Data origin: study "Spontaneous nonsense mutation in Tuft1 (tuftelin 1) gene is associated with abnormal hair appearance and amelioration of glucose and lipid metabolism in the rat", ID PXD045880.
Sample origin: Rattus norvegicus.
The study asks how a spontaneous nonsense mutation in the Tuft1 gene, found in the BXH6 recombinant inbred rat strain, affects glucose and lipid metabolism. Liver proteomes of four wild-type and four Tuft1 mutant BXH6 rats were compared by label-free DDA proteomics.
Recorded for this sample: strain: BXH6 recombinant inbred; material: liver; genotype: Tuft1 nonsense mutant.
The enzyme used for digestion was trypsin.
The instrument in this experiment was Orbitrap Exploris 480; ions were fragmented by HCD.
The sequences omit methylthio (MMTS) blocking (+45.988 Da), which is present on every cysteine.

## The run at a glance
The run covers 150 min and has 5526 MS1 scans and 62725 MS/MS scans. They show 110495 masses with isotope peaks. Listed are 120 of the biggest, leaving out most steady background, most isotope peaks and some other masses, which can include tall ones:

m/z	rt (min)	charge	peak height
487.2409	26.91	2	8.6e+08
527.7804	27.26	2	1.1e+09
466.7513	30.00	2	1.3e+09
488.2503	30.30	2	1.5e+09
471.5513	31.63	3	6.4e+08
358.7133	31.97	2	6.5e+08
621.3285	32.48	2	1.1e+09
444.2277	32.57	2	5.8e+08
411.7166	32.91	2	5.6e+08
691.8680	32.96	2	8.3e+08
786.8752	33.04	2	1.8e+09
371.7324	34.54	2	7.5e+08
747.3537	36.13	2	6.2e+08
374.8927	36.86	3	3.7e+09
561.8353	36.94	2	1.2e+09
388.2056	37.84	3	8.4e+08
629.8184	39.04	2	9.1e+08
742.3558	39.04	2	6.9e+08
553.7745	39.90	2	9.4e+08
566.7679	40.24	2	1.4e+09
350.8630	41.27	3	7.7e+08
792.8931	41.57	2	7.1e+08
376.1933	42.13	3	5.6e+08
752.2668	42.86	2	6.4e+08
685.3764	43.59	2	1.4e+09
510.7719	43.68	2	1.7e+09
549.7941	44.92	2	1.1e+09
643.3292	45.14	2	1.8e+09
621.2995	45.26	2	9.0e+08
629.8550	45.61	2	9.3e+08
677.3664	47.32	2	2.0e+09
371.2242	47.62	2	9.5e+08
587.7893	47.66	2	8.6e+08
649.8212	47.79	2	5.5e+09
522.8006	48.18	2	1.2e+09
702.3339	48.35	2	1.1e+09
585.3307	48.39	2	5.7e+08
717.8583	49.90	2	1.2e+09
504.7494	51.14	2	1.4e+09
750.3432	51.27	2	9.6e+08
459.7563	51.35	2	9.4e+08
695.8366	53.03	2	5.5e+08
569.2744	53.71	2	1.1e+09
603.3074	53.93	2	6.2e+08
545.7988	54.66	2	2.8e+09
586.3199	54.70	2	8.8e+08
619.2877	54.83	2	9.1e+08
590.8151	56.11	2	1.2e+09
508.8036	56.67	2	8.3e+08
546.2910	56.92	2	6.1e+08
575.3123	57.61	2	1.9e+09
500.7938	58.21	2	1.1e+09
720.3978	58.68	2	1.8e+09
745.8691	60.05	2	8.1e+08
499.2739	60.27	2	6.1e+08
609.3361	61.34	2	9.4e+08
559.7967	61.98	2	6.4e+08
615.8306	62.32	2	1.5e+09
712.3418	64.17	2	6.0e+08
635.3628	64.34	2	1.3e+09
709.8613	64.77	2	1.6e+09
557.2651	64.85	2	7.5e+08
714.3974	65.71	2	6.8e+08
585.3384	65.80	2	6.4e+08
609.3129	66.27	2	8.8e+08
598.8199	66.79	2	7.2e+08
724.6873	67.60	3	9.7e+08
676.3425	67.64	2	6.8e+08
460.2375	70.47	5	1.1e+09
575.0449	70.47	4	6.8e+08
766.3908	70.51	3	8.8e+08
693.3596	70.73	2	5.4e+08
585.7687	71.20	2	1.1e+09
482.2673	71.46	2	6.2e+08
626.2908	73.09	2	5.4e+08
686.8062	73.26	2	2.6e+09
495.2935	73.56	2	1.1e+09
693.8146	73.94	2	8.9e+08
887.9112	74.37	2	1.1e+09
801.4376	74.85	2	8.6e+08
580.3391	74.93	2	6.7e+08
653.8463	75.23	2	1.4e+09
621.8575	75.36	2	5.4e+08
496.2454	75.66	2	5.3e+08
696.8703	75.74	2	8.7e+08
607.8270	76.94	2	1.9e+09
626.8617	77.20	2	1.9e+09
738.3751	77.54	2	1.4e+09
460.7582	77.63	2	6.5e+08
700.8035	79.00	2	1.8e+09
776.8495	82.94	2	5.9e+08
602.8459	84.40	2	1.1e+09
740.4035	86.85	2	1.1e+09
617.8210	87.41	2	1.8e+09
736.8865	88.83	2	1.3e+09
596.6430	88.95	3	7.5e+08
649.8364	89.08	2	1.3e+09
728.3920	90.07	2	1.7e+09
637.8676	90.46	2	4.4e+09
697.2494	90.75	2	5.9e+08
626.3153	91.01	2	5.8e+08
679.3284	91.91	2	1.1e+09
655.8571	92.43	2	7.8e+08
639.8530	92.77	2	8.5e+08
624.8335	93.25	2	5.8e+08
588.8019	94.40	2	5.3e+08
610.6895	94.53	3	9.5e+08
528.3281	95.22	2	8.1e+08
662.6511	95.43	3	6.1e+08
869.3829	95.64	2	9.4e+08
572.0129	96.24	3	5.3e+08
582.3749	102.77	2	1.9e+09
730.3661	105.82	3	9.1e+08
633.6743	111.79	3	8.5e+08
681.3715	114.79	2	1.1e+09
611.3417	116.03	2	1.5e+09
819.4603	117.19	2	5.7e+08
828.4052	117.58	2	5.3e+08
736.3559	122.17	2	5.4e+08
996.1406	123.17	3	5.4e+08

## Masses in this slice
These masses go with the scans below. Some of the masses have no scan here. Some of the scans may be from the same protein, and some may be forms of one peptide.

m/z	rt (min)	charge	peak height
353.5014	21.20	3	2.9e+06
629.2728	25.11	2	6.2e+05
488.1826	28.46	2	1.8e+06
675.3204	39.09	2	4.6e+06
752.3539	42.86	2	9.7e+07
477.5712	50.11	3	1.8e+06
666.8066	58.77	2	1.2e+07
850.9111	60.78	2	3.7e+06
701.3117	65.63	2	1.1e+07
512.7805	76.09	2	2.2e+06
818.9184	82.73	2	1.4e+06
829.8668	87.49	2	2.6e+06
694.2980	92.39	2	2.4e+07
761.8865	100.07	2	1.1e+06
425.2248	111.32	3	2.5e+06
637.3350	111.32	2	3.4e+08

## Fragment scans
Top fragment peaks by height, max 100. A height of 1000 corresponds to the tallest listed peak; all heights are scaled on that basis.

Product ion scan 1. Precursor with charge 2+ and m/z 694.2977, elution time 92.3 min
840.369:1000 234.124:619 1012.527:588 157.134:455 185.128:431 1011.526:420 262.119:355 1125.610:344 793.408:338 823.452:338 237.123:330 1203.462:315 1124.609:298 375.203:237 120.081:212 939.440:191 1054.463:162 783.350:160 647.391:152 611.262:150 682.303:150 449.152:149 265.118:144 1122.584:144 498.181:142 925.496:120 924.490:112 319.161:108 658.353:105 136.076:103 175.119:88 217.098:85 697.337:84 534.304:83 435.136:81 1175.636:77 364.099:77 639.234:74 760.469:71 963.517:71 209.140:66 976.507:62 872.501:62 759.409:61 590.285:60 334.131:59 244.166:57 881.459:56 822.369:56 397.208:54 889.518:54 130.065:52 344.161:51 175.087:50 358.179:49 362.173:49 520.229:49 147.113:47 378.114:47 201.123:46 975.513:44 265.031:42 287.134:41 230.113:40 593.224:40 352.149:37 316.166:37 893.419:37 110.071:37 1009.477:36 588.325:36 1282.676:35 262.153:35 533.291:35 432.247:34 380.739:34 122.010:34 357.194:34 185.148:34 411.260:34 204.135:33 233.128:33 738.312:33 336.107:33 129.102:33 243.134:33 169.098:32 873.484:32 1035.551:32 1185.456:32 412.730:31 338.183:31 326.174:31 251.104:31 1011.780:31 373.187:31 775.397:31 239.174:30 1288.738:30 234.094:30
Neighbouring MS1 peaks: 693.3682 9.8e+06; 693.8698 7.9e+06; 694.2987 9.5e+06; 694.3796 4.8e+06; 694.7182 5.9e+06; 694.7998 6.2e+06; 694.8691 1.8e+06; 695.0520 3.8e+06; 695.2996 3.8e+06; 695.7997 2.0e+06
Best hit: ALCDVGTAISCSR - secure
From: Vitamin K epoxide reductase complex subunit 1 (Vkorc1, Q6TEK4)
Matched peaks:
y_8	840.369
a_2	157.134
b_2	185.128
y_11	1203.462
y_9	939.440
y_10	1054.463
y_7	783.350
y_5	611.262
y_6	682.303
b_4	449.152
y_4	498.181
y_1	175.119
int CDV	364.099
y_8-H2O	822.369
int LCD	378.114
int GTA	230.113
y_11-H2O++	593.224
y_2	262.153
y_11-H2O	1185.456
Probably co-isolated: NFLSTPQFLYR/2 at m/z 693.37, with b_2 262.119, y_2 338.183, b_3 375.203, y_6 823.452, y_7 924.490, y_8 1011.526, y_9 1124.609

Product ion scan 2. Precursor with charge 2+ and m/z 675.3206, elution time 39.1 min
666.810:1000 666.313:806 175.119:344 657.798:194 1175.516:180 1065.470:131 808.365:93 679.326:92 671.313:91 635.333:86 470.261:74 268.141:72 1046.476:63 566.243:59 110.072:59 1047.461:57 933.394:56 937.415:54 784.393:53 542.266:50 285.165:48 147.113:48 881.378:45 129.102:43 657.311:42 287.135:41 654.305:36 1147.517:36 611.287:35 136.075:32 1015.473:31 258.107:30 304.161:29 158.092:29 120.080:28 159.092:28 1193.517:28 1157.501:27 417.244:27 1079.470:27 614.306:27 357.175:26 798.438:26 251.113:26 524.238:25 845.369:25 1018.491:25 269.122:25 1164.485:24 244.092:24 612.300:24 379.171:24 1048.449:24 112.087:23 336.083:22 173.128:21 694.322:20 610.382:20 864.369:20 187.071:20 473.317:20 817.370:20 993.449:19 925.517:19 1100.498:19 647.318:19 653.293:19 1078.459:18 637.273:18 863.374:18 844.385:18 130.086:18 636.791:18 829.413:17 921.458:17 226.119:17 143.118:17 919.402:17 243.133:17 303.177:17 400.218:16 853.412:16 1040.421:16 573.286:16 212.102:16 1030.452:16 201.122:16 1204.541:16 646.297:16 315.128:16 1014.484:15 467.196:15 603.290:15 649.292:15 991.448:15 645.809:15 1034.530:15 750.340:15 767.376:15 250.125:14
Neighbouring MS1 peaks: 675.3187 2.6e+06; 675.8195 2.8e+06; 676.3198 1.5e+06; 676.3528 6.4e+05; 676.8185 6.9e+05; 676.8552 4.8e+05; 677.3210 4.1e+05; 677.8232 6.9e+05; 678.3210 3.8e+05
Best hit: QRQEELCLER - secure
From: Retinol-binding protein 4 (Rbp4, P04916)
Matched peaks:
p-NH3++	666.810
p-H2O++	666.313
y_1	175.119
b_9	1175.516
y_8	1065.470
y_6	808.365
y_5	679.326
b_5	671.313
b_2-NH3	268.141
b_8	1046.476
y_4	566.243
y_8-H2O	1047.461
b_7	933.394
y_7	937.415
b_6	784.393
b_4	542.266
b_2	285.165
y_2-NH3	287.135
a_9	1147.517
y_9++	611.287
int QE	258.107
y_2	304.161
y_1-NH3	158.092
b_9-H2O	1157.501
y_3	417.244
y_8-H2O++	524.238
y_8-NH3	1048.449
Imm-R-NH3	112.087
b_5-H2O	653.293
y_7-H2O	919.402
int EL	243.133
y_3-NH3	400.218
y_9-NH3	1204.541
b_7++	467.196
b_6-NH3	767.376

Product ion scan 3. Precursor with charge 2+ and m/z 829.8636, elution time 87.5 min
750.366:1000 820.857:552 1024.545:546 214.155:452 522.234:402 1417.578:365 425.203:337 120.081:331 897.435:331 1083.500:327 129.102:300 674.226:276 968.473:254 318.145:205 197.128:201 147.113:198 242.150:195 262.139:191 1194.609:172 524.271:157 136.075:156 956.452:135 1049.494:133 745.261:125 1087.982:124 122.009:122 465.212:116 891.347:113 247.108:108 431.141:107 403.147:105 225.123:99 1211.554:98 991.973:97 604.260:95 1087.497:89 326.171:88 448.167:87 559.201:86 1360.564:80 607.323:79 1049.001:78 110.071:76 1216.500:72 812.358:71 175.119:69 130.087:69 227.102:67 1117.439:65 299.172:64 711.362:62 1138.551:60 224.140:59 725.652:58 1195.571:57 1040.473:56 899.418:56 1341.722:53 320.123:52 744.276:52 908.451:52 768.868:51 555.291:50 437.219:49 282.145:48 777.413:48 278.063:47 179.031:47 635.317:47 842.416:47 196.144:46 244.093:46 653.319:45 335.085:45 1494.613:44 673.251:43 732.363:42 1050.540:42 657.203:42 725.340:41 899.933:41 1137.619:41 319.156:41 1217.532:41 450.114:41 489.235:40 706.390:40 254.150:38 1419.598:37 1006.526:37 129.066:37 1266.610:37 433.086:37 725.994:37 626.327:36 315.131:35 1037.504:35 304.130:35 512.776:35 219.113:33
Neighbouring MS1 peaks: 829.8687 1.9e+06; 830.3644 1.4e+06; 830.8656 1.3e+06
Best hit: QLGCQDAFPEVYDK - secure
From: Delta(24)-sterol reductase (Dhcr24, Q5BQE6)
Matched peaks:
y_6	750.366
p-H2O++	820.857
a_2	214.155
y_12	1417.578
y_3	425.203
Imm-F	120.081
y_7	897.435
y_9	1083.500
y_1-H2O	129.102
b_6-NH3	674.226
y_8	968.473
y_1	147.113
b_2	242.150
y_2	262.139
y_4	524.271
Imm-Y	136.075
b_7-NH3	745.261
b_8-H2O	891.347
b_4-NH3	431.141
b_2-NH3	225.123
y_10	1211.554
int PEVYD	604.260
int PEV	326.171
b_4	448.167
b_5-NH3	559.201
y_11	1360.564
y_1-NH3	130.087
int PE	227.102
b_10-H2O	1117.439
b_3	299.172
b_2-H2O	224.140
b_7-H2O	744.276
b_3-NH3	282.145
int CQ	278.063
int QD	244.093
y_5	653.319
int GCQ	335.085
b_13-H2O	1494.613
y_6-H2O	732.363
int GCQD	450.114
int PEVY	489.235
int QDA	315.131
int AF	219.113

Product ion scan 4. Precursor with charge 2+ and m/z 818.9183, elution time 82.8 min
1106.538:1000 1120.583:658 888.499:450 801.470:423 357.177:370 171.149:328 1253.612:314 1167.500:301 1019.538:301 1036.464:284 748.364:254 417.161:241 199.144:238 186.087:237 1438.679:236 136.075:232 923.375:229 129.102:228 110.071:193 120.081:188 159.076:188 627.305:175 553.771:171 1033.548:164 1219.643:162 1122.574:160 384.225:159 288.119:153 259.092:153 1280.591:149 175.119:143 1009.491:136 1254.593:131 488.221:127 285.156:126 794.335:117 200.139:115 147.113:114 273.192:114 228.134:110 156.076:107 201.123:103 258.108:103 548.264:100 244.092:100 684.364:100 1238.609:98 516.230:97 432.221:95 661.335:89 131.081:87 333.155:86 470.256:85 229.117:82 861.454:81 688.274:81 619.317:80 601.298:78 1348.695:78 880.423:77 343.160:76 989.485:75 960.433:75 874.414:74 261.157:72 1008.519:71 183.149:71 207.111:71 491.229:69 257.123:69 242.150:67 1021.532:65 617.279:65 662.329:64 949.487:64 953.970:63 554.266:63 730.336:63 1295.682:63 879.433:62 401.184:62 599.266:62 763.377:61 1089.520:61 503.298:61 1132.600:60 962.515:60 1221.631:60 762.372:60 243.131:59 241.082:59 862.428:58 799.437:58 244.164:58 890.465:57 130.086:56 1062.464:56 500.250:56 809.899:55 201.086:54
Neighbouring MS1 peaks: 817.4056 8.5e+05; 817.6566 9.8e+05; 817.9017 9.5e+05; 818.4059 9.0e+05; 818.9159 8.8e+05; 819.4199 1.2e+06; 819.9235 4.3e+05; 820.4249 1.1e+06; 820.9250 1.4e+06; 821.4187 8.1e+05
Best hit: VVGQFPFQDTELEK - probable
From: Exocyst complex component (Exoc6b, A0ABK0M2U2)
Matched peaks:
y_9	1106.538
a_2	171.149
y_10	1253.612
b_2	199.144
y_12	1438.679
y_1-H2O	129.102
Imm-F	120.081
y_10++	627.305
y_9++	553.771
b_4	384.225
y_8	1009.491
int VGQ	285.156
y_1	147.113
int VGQF	432.221
int GQF	333.155
y_9-NH3	1089.520
y_1-NH3	130.086
p-H2O++	809.899
Probably co-isolated: SAEEVTMSPAITIMR/2 at m/z 818.41, with b_2 159.076, y_1 175.119, b_3 288.119, b_4 417.161, b_5 516.230, b_6 617.279, y_7 801.470, y_8 888.499, y_9 1019.538, y_10 1120.583, y_12 1348.695

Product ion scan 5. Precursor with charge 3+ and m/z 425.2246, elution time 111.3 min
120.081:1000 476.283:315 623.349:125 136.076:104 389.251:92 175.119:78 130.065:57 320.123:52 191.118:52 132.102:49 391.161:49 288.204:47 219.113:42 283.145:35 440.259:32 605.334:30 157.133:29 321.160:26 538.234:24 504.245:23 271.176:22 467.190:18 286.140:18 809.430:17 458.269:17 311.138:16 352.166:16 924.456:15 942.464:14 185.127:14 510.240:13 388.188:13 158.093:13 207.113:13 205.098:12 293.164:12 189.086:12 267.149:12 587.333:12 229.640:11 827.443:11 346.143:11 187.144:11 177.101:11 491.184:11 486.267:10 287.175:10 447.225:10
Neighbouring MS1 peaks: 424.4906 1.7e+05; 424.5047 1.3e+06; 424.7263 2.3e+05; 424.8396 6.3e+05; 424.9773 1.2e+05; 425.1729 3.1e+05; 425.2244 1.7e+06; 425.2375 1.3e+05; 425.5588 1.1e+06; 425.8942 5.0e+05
Best hit: FALDGFFSTIR - secure
From: 11-beta-hydroxysteroid dehydrogenase 1 (Hsd11b1, P16232)
Matched peaks:
Imm-F	120.081
y_4	476.283
y_5	623.349
y_3	389.251
y_1	175.119
int DGF	320.123
a_2	191.118
y_2	288.204
b_2	219.113
y_5-H2O	605.334
int AL-CO	157.133
b_5	504.245
y_2-NH3	271.176
int DGFF	467.190
int LDG	286.140
y_7-H2O	809.430
y_4-H2O	458.269
int GFF	352.166
y_8-H2O	924.456
y_8	942.464
int AL	185.127
y_1-NH3	158.093
int GF	205.098
int ST	189.086
y_4-H2O++	229.640
y_7	827.443
int GF-CO	177.101
b_4	447.225

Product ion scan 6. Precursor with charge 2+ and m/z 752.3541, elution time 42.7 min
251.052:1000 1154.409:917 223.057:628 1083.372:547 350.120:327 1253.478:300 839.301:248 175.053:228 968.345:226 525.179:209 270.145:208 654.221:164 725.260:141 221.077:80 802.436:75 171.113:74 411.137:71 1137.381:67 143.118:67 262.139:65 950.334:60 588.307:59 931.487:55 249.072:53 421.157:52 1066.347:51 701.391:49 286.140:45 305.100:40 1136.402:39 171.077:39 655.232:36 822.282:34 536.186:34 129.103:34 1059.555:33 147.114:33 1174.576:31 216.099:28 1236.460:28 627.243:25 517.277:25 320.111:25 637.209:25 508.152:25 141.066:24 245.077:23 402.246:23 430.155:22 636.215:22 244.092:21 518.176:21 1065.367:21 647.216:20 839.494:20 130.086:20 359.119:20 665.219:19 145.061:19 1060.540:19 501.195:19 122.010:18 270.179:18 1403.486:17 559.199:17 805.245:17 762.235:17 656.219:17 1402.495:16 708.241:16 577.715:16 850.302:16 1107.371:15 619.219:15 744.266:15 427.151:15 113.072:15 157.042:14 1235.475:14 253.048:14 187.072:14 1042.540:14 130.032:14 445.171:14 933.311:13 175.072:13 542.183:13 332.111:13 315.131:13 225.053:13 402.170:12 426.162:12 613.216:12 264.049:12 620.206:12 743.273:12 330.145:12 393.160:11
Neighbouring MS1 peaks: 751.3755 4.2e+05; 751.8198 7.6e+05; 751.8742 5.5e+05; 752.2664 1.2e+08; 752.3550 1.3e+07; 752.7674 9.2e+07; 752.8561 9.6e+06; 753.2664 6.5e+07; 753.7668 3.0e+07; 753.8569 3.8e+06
Best hit: SGANDQETLADNIR - probable
From: 2-Hydroxyacid oxidase 1 (Hao1, B0BNF9)
Matched peaks:
y_7	802.436
y_5	588.307
y_8	931.487
y_6	701.391
y_9	1059.555
y_10	1174.576
b_3	216.099
y_4	517.277
y_3	402.246
b_2	145.061
b_5-H2O	427.151
b_5	445.171
b_4	330.145
Probably co-isolated: TCVADENAENCDK/2 at m/z 752.27, with y_1 147.114, b_2 251.052, y_2 262.139, b_3 350.120, y_3 411.137, b_4 421.157, y_4 525.179, b_5 536.186, y_5 654.221, y_6 725.260, y_7 839.301, y_8 968.345, y_9 1083.372, y_10 1154.409, y_11 1253.478

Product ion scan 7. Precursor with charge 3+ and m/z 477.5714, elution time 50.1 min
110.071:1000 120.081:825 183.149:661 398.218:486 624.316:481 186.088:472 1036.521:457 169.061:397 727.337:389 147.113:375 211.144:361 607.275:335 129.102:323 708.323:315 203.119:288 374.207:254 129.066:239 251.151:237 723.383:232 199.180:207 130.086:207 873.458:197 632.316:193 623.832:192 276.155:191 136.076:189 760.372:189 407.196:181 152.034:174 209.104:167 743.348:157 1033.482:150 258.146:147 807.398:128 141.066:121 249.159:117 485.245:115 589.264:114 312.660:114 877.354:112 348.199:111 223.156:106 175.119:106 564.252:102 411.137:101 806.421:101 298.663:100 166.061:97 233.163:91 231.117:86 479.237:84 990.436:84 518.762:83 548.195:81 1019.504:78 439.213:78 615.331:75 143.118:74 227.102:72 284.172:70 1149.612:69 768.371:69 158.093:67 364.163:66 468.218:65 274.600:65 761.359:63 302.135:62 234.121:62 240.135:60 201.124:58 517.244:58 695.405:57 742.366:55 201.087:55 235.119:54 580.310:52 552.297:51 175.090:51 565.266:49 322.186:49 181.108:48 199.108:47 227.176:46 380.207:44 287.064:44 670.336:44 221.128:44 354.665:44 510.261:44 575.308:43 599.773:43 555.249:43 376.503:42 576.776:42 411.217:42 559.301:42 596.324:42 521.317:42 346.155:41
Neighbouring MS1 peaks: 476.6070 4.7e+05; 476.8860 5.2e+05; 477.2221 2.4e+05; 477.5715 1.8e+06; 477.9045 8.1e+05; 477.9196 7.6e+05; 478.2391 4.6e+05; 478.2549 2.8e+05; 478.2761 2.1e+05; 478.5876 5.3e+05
Best hit: FLHPEVTEAMEK - secure
From: Ubiquitin-like protein 4A (Ubl4a, B2GV38)
Matched peaks:
Imm-H	110.071
Imm-F	120.081
b_3	398.218
b_5	624.316
y_1	147.113
y_5	607.275
y_1-H2O	129.102
y_6	708.323
b_6	723.383
y_1-NH3	130.086
y_2	276.155
y_3	407.196
y_9	1033.482
y_2-H2O	258.146
y_7	807.398
y_5-H2O	589.264
b_5++	312.660
b_7-H2O	806.421
a_2	233.163
int HPE	364.163
int TEA	302.135
y_9++	517.244
b_3-H2O	380.207
y_6++	354.665
y_10-H2O++	576.776
y_6-NH3++	346.155
Probably co-isolated: GQPIYIQFSNHK/3 at m/z 477.92, with b_2 186.088, y_2 284.172, y_4 485.245, y_5 632.316, y_6 760.372, y_7 873.458, y_8 1036.521, y_9 1149.612

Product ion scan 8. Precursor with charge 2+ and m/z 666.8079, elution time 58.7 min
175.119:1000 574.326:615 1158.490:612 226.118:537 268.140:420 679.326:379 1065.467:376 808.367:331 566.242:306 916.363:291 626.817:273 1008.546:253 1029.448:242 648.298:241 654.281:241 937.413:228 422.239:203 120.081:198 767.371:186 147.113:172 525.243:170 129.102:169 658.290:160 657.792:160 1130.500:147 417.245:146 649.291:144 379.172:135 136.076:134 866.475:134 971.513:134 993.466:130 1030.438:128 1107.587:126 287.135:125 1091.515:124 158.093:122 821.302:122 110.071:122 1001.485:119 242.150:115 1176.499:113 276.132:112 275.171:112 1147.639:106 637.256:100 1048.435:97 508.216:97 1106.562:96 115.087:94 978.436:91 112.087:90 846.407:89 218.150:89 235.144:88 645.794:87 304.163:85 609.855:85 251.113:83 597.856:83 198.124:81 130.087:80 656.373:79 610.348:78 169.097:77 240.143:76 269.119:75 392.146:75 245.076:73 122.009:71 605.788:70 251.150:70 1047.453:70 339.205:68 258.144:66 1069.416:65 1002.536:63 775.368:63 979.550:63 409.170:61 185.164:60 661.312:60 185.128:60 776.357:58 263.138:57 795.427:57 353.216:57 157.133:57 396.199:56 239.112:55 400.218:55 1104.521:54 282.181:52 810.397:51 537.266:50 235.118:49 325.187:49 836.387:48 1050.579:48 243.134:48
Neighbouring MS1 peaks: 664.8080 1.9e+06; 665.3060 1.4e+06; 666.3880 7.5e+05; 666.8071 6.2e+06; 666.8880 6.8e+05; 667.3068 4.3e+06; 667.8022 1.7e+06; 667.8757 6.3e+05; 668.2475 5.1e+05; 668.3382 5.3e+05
Relative to scan 2, this peptide measures about 17.03 Da lighter. Shared peaks include that scan's y_1, y_2, y_3, y_4, y_5, y_6, y_7 and y_8. Moved by the same mass: that scan's b_2 to 268.140, b_4 to 525.243, b_5 to 654.281, b_6 to 767.371, b_7 to 916.363.
Best hit: (-17.03)-QRQEELCLER - secure
From: Retinol-binding protein 4 (Rbp4, P04916)
Matched peaks:
y_1	175.119
b_9	1158.490
b_2	268.140
y_5	679.326
y_8	1065.467
y_6	808.367
y_4	566.242
b_7	916.363
b_8	1029.448
b_5	654.281
y_7	937.413
b_6	767.371
b_4	525.243
p-NH3++	658.290
a_9	1130.500
y_3	417.245
b_3-NH3	379.172
y_2-NH3	287.135
y_1-NH3	158.093
b_5-NH3	637.256
y_8-NH3	1048.435
b_4-NH3	508.216
Imm-R-NH3	112.087
y_2	304.163
b_2-NH3	251.113
a_2	240.143
y_8-H2O	1047.453
y_5-H2O	661.312
b_3	396.199
y_3-NH3	400.218
int EL	243.134

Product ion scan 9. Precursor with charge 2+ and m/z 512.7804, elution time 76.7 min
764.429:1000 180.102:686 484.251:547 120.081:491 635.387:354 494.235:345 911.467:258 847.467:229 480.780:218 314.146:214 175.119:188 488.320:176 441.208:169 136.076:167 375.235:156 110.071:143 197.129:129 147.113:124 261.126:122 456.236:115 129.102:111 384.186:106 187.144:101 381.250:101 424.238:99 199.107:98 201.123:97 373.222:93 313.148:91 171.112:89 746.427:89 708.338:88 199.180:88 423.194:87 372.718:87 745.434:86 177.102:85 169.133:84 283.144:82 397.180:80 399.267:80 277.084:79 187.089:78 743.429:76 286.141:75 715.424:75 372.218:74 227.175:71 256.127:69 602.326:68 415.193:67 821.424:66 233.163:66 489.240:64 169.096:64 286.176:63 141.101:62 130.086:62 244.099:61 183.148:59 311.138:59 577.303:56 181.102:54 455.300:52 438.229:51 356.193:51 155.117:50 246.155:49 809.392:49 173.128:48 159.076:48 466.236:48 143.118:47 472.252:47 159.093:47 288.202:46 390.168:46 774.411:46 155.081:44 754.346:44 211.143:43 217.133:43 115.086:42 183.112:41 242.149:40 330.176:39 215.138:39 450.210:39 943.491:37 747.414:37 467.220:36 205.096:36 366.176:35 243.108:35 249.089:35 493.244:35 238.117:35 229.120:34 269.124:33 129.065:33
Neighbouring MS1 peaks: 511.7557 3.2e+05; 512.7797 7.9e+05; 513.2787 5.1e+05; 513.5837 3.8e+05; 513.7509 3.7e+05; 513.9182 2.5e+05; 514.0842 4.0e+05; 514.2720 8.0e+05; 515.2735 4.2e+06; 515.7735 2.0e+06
Best hit: IM(+15.99)EFLSLR - secure
From: 11-beta-hydroxysteroid dehydrogenase 1 (Hsd11b1, P16232)
Matched peaks:
y_6	764.429
Imm-F	120.081
y_5	635.387
y_7	911.467
y_7-CH4SO	847.467
p-CH4SO++	480.780
y_1	175.119
y_4	488.320
y_3	375.235
b_2-CH4SO	197.129
b_2	261.126
y_7++	456.236
y_7-CH4SO++	424.238
y_6-H2O	746.427
y_2	288.202
b_3	390.168

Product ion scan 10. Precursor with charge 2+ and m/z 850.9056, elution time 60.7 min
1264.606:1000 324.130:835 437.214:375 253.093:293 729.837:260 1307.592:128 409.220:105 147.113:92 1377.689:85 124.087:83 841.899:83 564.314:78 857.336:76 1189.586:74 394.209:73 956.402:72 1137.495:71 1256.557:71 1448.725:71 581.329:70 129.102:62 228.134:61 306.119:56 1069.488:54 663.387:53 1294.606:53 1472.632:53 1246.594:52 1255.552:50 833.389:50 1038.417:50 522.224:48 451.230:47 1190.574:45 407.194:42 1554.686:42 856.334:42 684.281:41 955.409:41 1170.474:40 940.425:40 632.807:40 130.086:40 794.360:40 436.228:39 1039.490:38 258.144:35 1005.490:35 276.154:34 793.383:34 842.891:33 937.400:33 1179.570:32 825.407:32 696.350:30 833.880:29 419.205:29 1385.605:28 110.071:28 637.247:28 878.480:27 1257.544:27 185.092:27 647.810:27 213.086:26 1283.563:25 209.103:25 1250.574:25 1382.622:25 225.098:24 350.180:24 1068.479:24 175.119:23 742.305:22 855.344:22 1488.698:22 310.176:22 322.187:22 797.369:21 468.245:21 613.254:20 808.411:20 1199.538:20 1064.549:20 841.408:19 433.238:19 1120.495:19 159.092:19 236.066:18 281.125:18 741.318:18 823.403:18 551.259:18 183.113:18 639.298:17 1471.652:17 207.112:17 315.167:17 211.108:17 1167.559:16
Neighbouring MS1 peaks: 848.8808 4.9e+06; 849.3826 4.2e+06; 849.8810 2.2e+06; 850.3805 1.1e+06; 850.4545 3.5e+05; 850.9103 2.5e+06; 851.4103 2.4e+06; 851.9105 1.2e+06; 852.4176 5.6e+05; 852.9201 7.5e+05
Best hit: DHAIPQVDEDLGTYK - probable
From: PHD finger protein 11 (Phf11, Q5I0E2)
Matched peaks:
y_11	1264.606
b_3	324.130
b_4	437.214
b_2	253.093
a_4	409.220
y_1	147.113
y_12	1377.689
p-H2O++	841.899
y_13	1448.725
y_5	581.329
y_1-H2O	129.102
int QV	228.134
b_3-H2O	306.119
y_11-H2O	1246.594
int PQVDED	684.281
y_8	940.425
y_11++	632.807
y_1-NH3	130.086
y_9	1039.490
y_6	696.350
b_4-H2O	419.205
Imm-H	110.071
int HA	209.103
a_2	225.098
y_2	310.176
int HAI	322.187
y_4	468.245
b_10	1120.495
y_10	1167.559

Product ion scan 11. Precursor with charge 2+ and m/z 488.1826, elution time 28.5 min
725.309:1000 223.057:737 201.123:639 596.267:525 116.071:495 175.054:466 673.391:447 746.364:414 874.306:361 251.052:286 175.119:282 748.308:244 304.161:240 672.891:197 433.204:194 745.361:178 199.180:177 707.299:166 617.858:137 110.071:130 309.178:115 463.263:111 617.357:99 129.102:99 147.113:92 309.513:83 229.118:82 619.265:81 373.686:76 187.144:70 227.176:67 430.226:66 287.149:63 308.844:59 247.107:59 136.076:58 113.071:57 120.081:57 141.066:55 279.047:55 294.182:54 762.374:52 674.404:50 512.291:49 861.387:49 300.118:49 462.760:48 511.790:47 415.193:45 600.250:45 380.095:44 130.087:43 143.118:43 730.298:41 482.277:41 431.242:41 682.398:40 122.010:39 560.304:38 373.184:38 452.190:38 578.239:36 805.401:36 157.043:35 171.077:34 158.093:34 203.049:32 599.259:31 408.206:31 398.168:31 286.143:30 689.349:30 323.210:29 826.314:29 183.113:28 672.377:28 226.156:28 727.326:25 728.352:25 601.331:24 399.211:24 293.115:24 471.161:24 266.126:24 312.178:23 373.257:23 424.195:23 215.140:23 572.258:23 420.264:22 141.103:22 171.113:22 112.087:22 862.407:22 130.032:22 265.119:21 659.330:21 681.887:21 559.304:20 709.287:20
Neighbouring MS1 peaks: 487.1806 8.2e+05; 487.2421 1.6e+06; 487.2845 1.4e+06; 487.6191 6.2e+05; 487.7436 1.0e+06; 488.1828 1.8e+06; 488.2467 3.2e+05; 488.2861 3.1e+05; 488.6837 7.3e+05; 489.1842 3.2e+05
Best hit: TCEYEER - secure
From: PHD finger protein 11 (Phf11, Q5I0E2)
Matched peaks:
y_5	725.309
a_2	223.057
y_4	596.267
y_6	874.306
b_2	251.052
y_1	175.119
y_2	304.161
y_3	433.204
y_5-H2O	707.299
Imm-Y	136.076
y_3-H2O	415.193
b_3	380.095
y_1-NH3	158.093
Imm-R-NH3	112.087

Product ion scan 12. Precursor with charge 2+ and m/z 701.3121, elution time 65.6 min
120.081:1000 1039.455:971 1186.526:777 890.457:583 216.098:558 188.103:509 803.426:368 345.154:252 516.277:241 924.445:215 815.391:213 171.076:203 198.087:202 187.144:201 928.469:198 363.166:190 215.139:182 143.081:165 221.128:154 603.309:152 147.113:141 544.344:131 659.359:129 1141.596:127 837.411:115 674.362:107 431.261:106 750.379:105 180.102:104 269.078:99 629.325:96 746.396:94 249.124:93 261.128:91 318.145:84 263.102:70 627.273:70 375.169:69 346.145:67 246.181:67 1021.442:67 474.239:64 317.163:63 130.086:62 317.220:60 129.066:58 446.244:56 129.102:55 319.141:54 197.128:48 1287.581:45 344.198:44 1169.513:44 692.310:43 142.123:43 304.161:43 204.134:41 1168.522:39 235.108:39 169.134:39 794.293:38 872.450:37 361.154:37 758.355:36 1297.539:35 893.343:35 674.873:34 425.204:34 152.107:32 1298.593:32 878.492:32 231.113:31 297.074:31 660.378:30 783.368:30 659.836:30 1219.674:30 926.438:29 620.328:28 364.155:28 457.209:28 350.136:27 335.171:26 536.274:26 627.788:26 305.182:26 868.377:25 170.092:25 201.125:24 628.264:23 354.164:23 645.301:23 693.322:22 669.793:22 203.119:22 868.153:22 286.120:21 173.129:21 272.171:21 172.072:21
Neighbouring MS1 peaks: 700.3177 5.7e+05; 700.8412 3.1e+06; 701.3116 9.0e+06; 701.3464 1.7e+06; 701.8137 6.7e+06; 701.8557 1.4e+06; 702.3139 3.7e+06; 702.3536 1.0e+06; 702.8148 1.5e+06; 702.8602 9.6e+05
Best hit: NTFCSGSDLNAVK - secure
From: Ethylmalonyl-CoA decarboxylase (Echdc1, Q6AYG5)
Matched peaks:
Imm-F	120.081
y_10	1039.455
y_11	1186.526
y_9	890.457
b_2	216.098
a_2	188.103
y_8	803.426
b_3-H2O	345.154
b_2-H2O	198.087
b_3	363.166
int TF-CO	221.128
y_1	147.113
y_5	544.344
y_4	431.261
int FC-CO	269.078
int TF	249.124
y_2	246.181
y_10-H2O	1021.442
y_1-NH3	130.086
y_3	317.220
y_1-H2O	129.102
y_12	1287.581
p-H2O++	692.310
y_11-H2O	1168.522
y_9-H2O	872.450
int TF-H2O	231.113
int FC	297.074
a_3	335.171
Probably co-isolated: LTFDSSFSPNTGK/2 at m/z 700.84, with y_2 204.134, b_2 215.139, y_3 305.182, y_5 516.277, y_6 603.309, y_7 750.379, y_8 837.411, y_9 924.445

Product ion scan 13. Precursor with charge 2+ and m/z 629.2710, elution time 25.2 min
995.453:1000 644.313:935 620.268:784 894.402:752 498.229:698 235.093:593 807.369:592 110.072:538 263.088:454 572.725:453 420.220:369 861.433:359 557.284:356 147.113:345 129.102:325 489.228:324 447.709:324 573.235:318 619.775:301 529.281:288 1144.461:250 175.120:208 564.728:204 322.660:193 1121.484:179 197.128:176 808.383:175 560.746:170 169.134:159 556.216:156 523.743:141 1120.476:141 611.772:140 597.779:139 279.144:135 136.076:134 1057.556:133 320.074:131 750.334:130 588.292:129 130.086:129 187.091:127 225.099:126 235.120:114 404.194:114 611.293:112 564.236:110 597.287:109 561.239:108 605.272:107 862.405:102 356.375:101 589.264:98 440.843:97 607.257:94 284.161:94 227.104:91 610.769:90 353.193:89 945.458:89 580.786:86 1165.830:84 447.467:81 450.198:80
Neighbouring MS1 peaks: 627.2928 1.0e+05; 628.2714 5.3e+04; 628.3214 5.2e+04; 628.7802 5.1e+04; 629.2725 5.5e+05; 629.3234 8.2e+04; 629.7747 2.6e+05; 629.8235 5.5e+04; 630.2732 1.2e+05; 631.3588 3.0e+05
Best hit: LCTSYSHSSAR - secure
From: Golgi SNAP receptor complex member 1 (Gosr1, Q62931)
Matched peaks:
y_9	995.453
y_6	644.313
p-H2O++	620.268
y_8	894.402
y_9++	498.229
a_2	235.093
y_7	807.369
Imm-H	110.072
b_2	263.088
y_10++	572.725
y_4	420.220
y_5	557.284
y_9-H2O++	489.228
y_8++	447.709
y_10	1144.461
y_1	175.120
y_6++	322.660
y_5++	279.144
Imm-Y	136.076
int SH	225.099
y_7++	404.194

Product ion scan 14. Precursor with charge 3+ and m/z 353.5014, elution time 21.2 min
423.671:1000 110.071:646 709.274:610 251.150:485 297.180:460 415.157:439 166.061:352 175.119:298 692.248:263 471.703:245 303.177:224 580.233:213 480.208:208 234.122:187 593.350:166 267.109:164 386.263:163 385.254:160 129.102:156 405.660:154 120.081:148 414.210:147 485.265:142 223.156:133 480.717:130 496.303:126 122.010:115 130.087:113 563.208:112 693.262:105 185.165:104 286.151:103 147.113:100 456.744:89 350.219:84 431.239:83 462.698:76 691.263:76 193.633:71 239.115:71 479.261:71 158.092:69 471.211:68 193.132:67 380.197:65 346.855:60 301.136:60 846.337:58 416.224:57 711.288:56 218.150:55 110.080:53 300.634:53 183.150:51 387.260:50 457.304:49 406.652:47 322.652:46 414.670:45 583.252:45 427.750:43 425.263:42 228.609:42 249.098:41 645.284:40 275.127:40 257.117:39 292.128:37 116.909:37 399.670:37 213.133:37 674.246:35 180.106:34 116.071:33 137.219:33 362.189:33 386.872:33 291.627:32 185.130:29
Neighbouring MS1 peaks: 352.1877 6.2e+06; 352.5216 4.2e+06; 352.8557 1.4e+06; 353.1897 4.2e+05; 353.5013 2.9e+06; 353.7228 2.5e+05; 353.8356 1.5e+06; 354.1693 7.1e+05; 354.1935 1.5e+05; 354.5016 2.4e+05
Best hit: VIHECQQR - secure
From: Cullin 2 (Cul2, D4A0H4)
Matched peaks:
y_6++	423.671
Imm-H	110.071
y_5	709.274
int IH	251.150
y_6-NH3++	415.157
y_1	175.119
y_5-NH3	692.248
y_7-NH3++	471.703
y_2	303.177
y_4	580.233
y_7++	480.208
int HE	267.109
y_3-NH3	414.210
int IH-CO	223.156
y_4-NH3	563.208
a_2	185.165
y_2-NH3	286.151
b_3	350.219
y_3	431.239
y_5-H2O	691.263
int HE-CO	239.115
b_4	479.261
y_1-NH3	158.092
y_7-H2O++	471.211
y_6	846.337
y_6-H2O++	414.670
int HE-H2O	249.098

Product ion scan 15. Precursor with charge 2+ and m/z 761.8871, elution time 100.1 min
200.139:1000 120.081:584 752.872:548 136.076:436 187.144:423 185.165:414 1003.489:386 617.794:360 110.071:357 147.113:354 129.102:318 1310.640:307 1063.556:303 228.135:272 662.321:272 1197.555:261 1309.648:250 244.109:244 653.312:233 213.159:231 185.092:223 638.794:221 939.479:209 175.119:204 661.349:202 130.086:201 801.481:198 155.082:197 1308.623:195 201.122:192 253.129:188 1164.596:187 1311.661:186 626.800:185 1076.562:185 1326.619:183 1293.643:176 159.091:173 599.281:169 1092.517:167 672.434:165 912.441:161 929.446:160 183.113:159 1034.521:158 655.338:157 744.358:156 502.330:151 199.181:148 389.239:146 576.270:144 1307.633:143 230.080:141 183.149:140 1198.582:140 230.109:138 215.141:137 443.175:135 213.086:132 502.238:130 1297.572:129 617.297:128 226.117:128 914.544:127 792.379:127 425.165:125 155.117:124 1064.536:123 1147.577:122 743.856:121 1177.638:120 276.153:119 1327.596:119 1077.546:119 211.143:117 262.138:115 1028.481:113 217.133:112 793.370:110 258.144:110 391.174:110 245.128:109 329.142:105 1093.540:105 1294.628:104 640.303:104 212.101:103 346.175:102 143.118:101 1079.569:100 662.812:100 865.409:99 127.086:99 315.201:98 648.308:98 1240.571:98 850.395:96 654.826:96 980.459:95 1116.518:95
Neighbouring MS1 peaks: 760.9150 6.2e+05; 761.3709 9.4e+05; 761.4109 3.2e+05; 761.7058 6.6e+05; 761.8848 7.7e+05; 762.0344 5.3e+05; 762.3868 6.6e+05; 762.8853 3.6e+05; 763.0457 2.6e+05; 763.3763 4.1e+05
Best hit: QTETCLEAVLLEK - probable
From: Proteasome assembly chaperone 1 (Psmg1, A6KPT1)
Matched peaks:
p-H2O++	752.872
y_1	147.113
y_1-H2O	129.102
y_9	1063.556
y_1-NH3	130.086
y_7	801.481
y_10	1164.596
y_11	1293.643
y_6	672.434
y_4	502.330
y_3	389.239
b_2	230.109
b_4-NH3	443.175
b_2-NH3	213.086
y_8	914.544
y_10-NH3	1147.577
y_2	276.153
y_2-H2O	258.144
b_2-H2O	212.101
b_10-H2O	1116.518

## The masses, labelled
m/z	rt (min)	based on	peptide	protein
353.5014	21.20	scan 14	VIHECQQR	Cul2
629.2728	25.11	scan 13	LCTSYSHSSAR	Gosr1
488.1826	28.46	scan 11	TCEYEER	Phf11
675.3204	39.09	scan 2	QRQEELCLER	Rbp4
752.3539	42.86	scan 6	SGANDQETLADNIR	Hao1
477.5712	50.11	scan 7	FLHPEVTEAMEK	Ubl4a
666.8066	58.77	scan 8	(-17.03)-QRQEELCLER	Rbp4
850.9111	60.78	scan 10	DHAIPQVDEDLGTYK	Phf11
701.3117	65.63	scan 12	NTFCSGSDLNAVK	Echdc1
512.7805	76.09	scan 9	IM(+15.99)EFLSLR	Hsd11b1
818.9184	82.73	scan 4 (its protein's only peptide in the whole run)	VVGQFPFQDTELEK	Exoc6b (rests on one peptide)
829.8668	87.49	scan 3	QLGCQDAFPEVYDK	Dhcr24
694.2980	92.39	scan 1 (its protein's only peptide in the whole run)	ALCDVGTAISCSR	Vkorc1 (rests on one peptide)
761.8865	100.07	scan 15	QTETCLEAVLLEK	Psmg1
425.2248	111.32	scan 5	FALDGFFSTIR	Hsd11b1
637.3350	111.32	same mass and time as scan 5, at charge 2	FALDGFFSTIR	Hsd11b1

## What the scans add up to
- Scans 5 and 9: 2 peptides of 11-beta-hydroxysteroid dehydrogenase 1 (Hsd11b1, P16232). These scans cover residues 184-194 and 271-278 of its 288 residues.
- Scans 10 and 11: 2 peptides of PHD finger protein 11 (Phf11, Q5I0E2). These scans cover residues 122-136 and 269-275 of its 336 residues.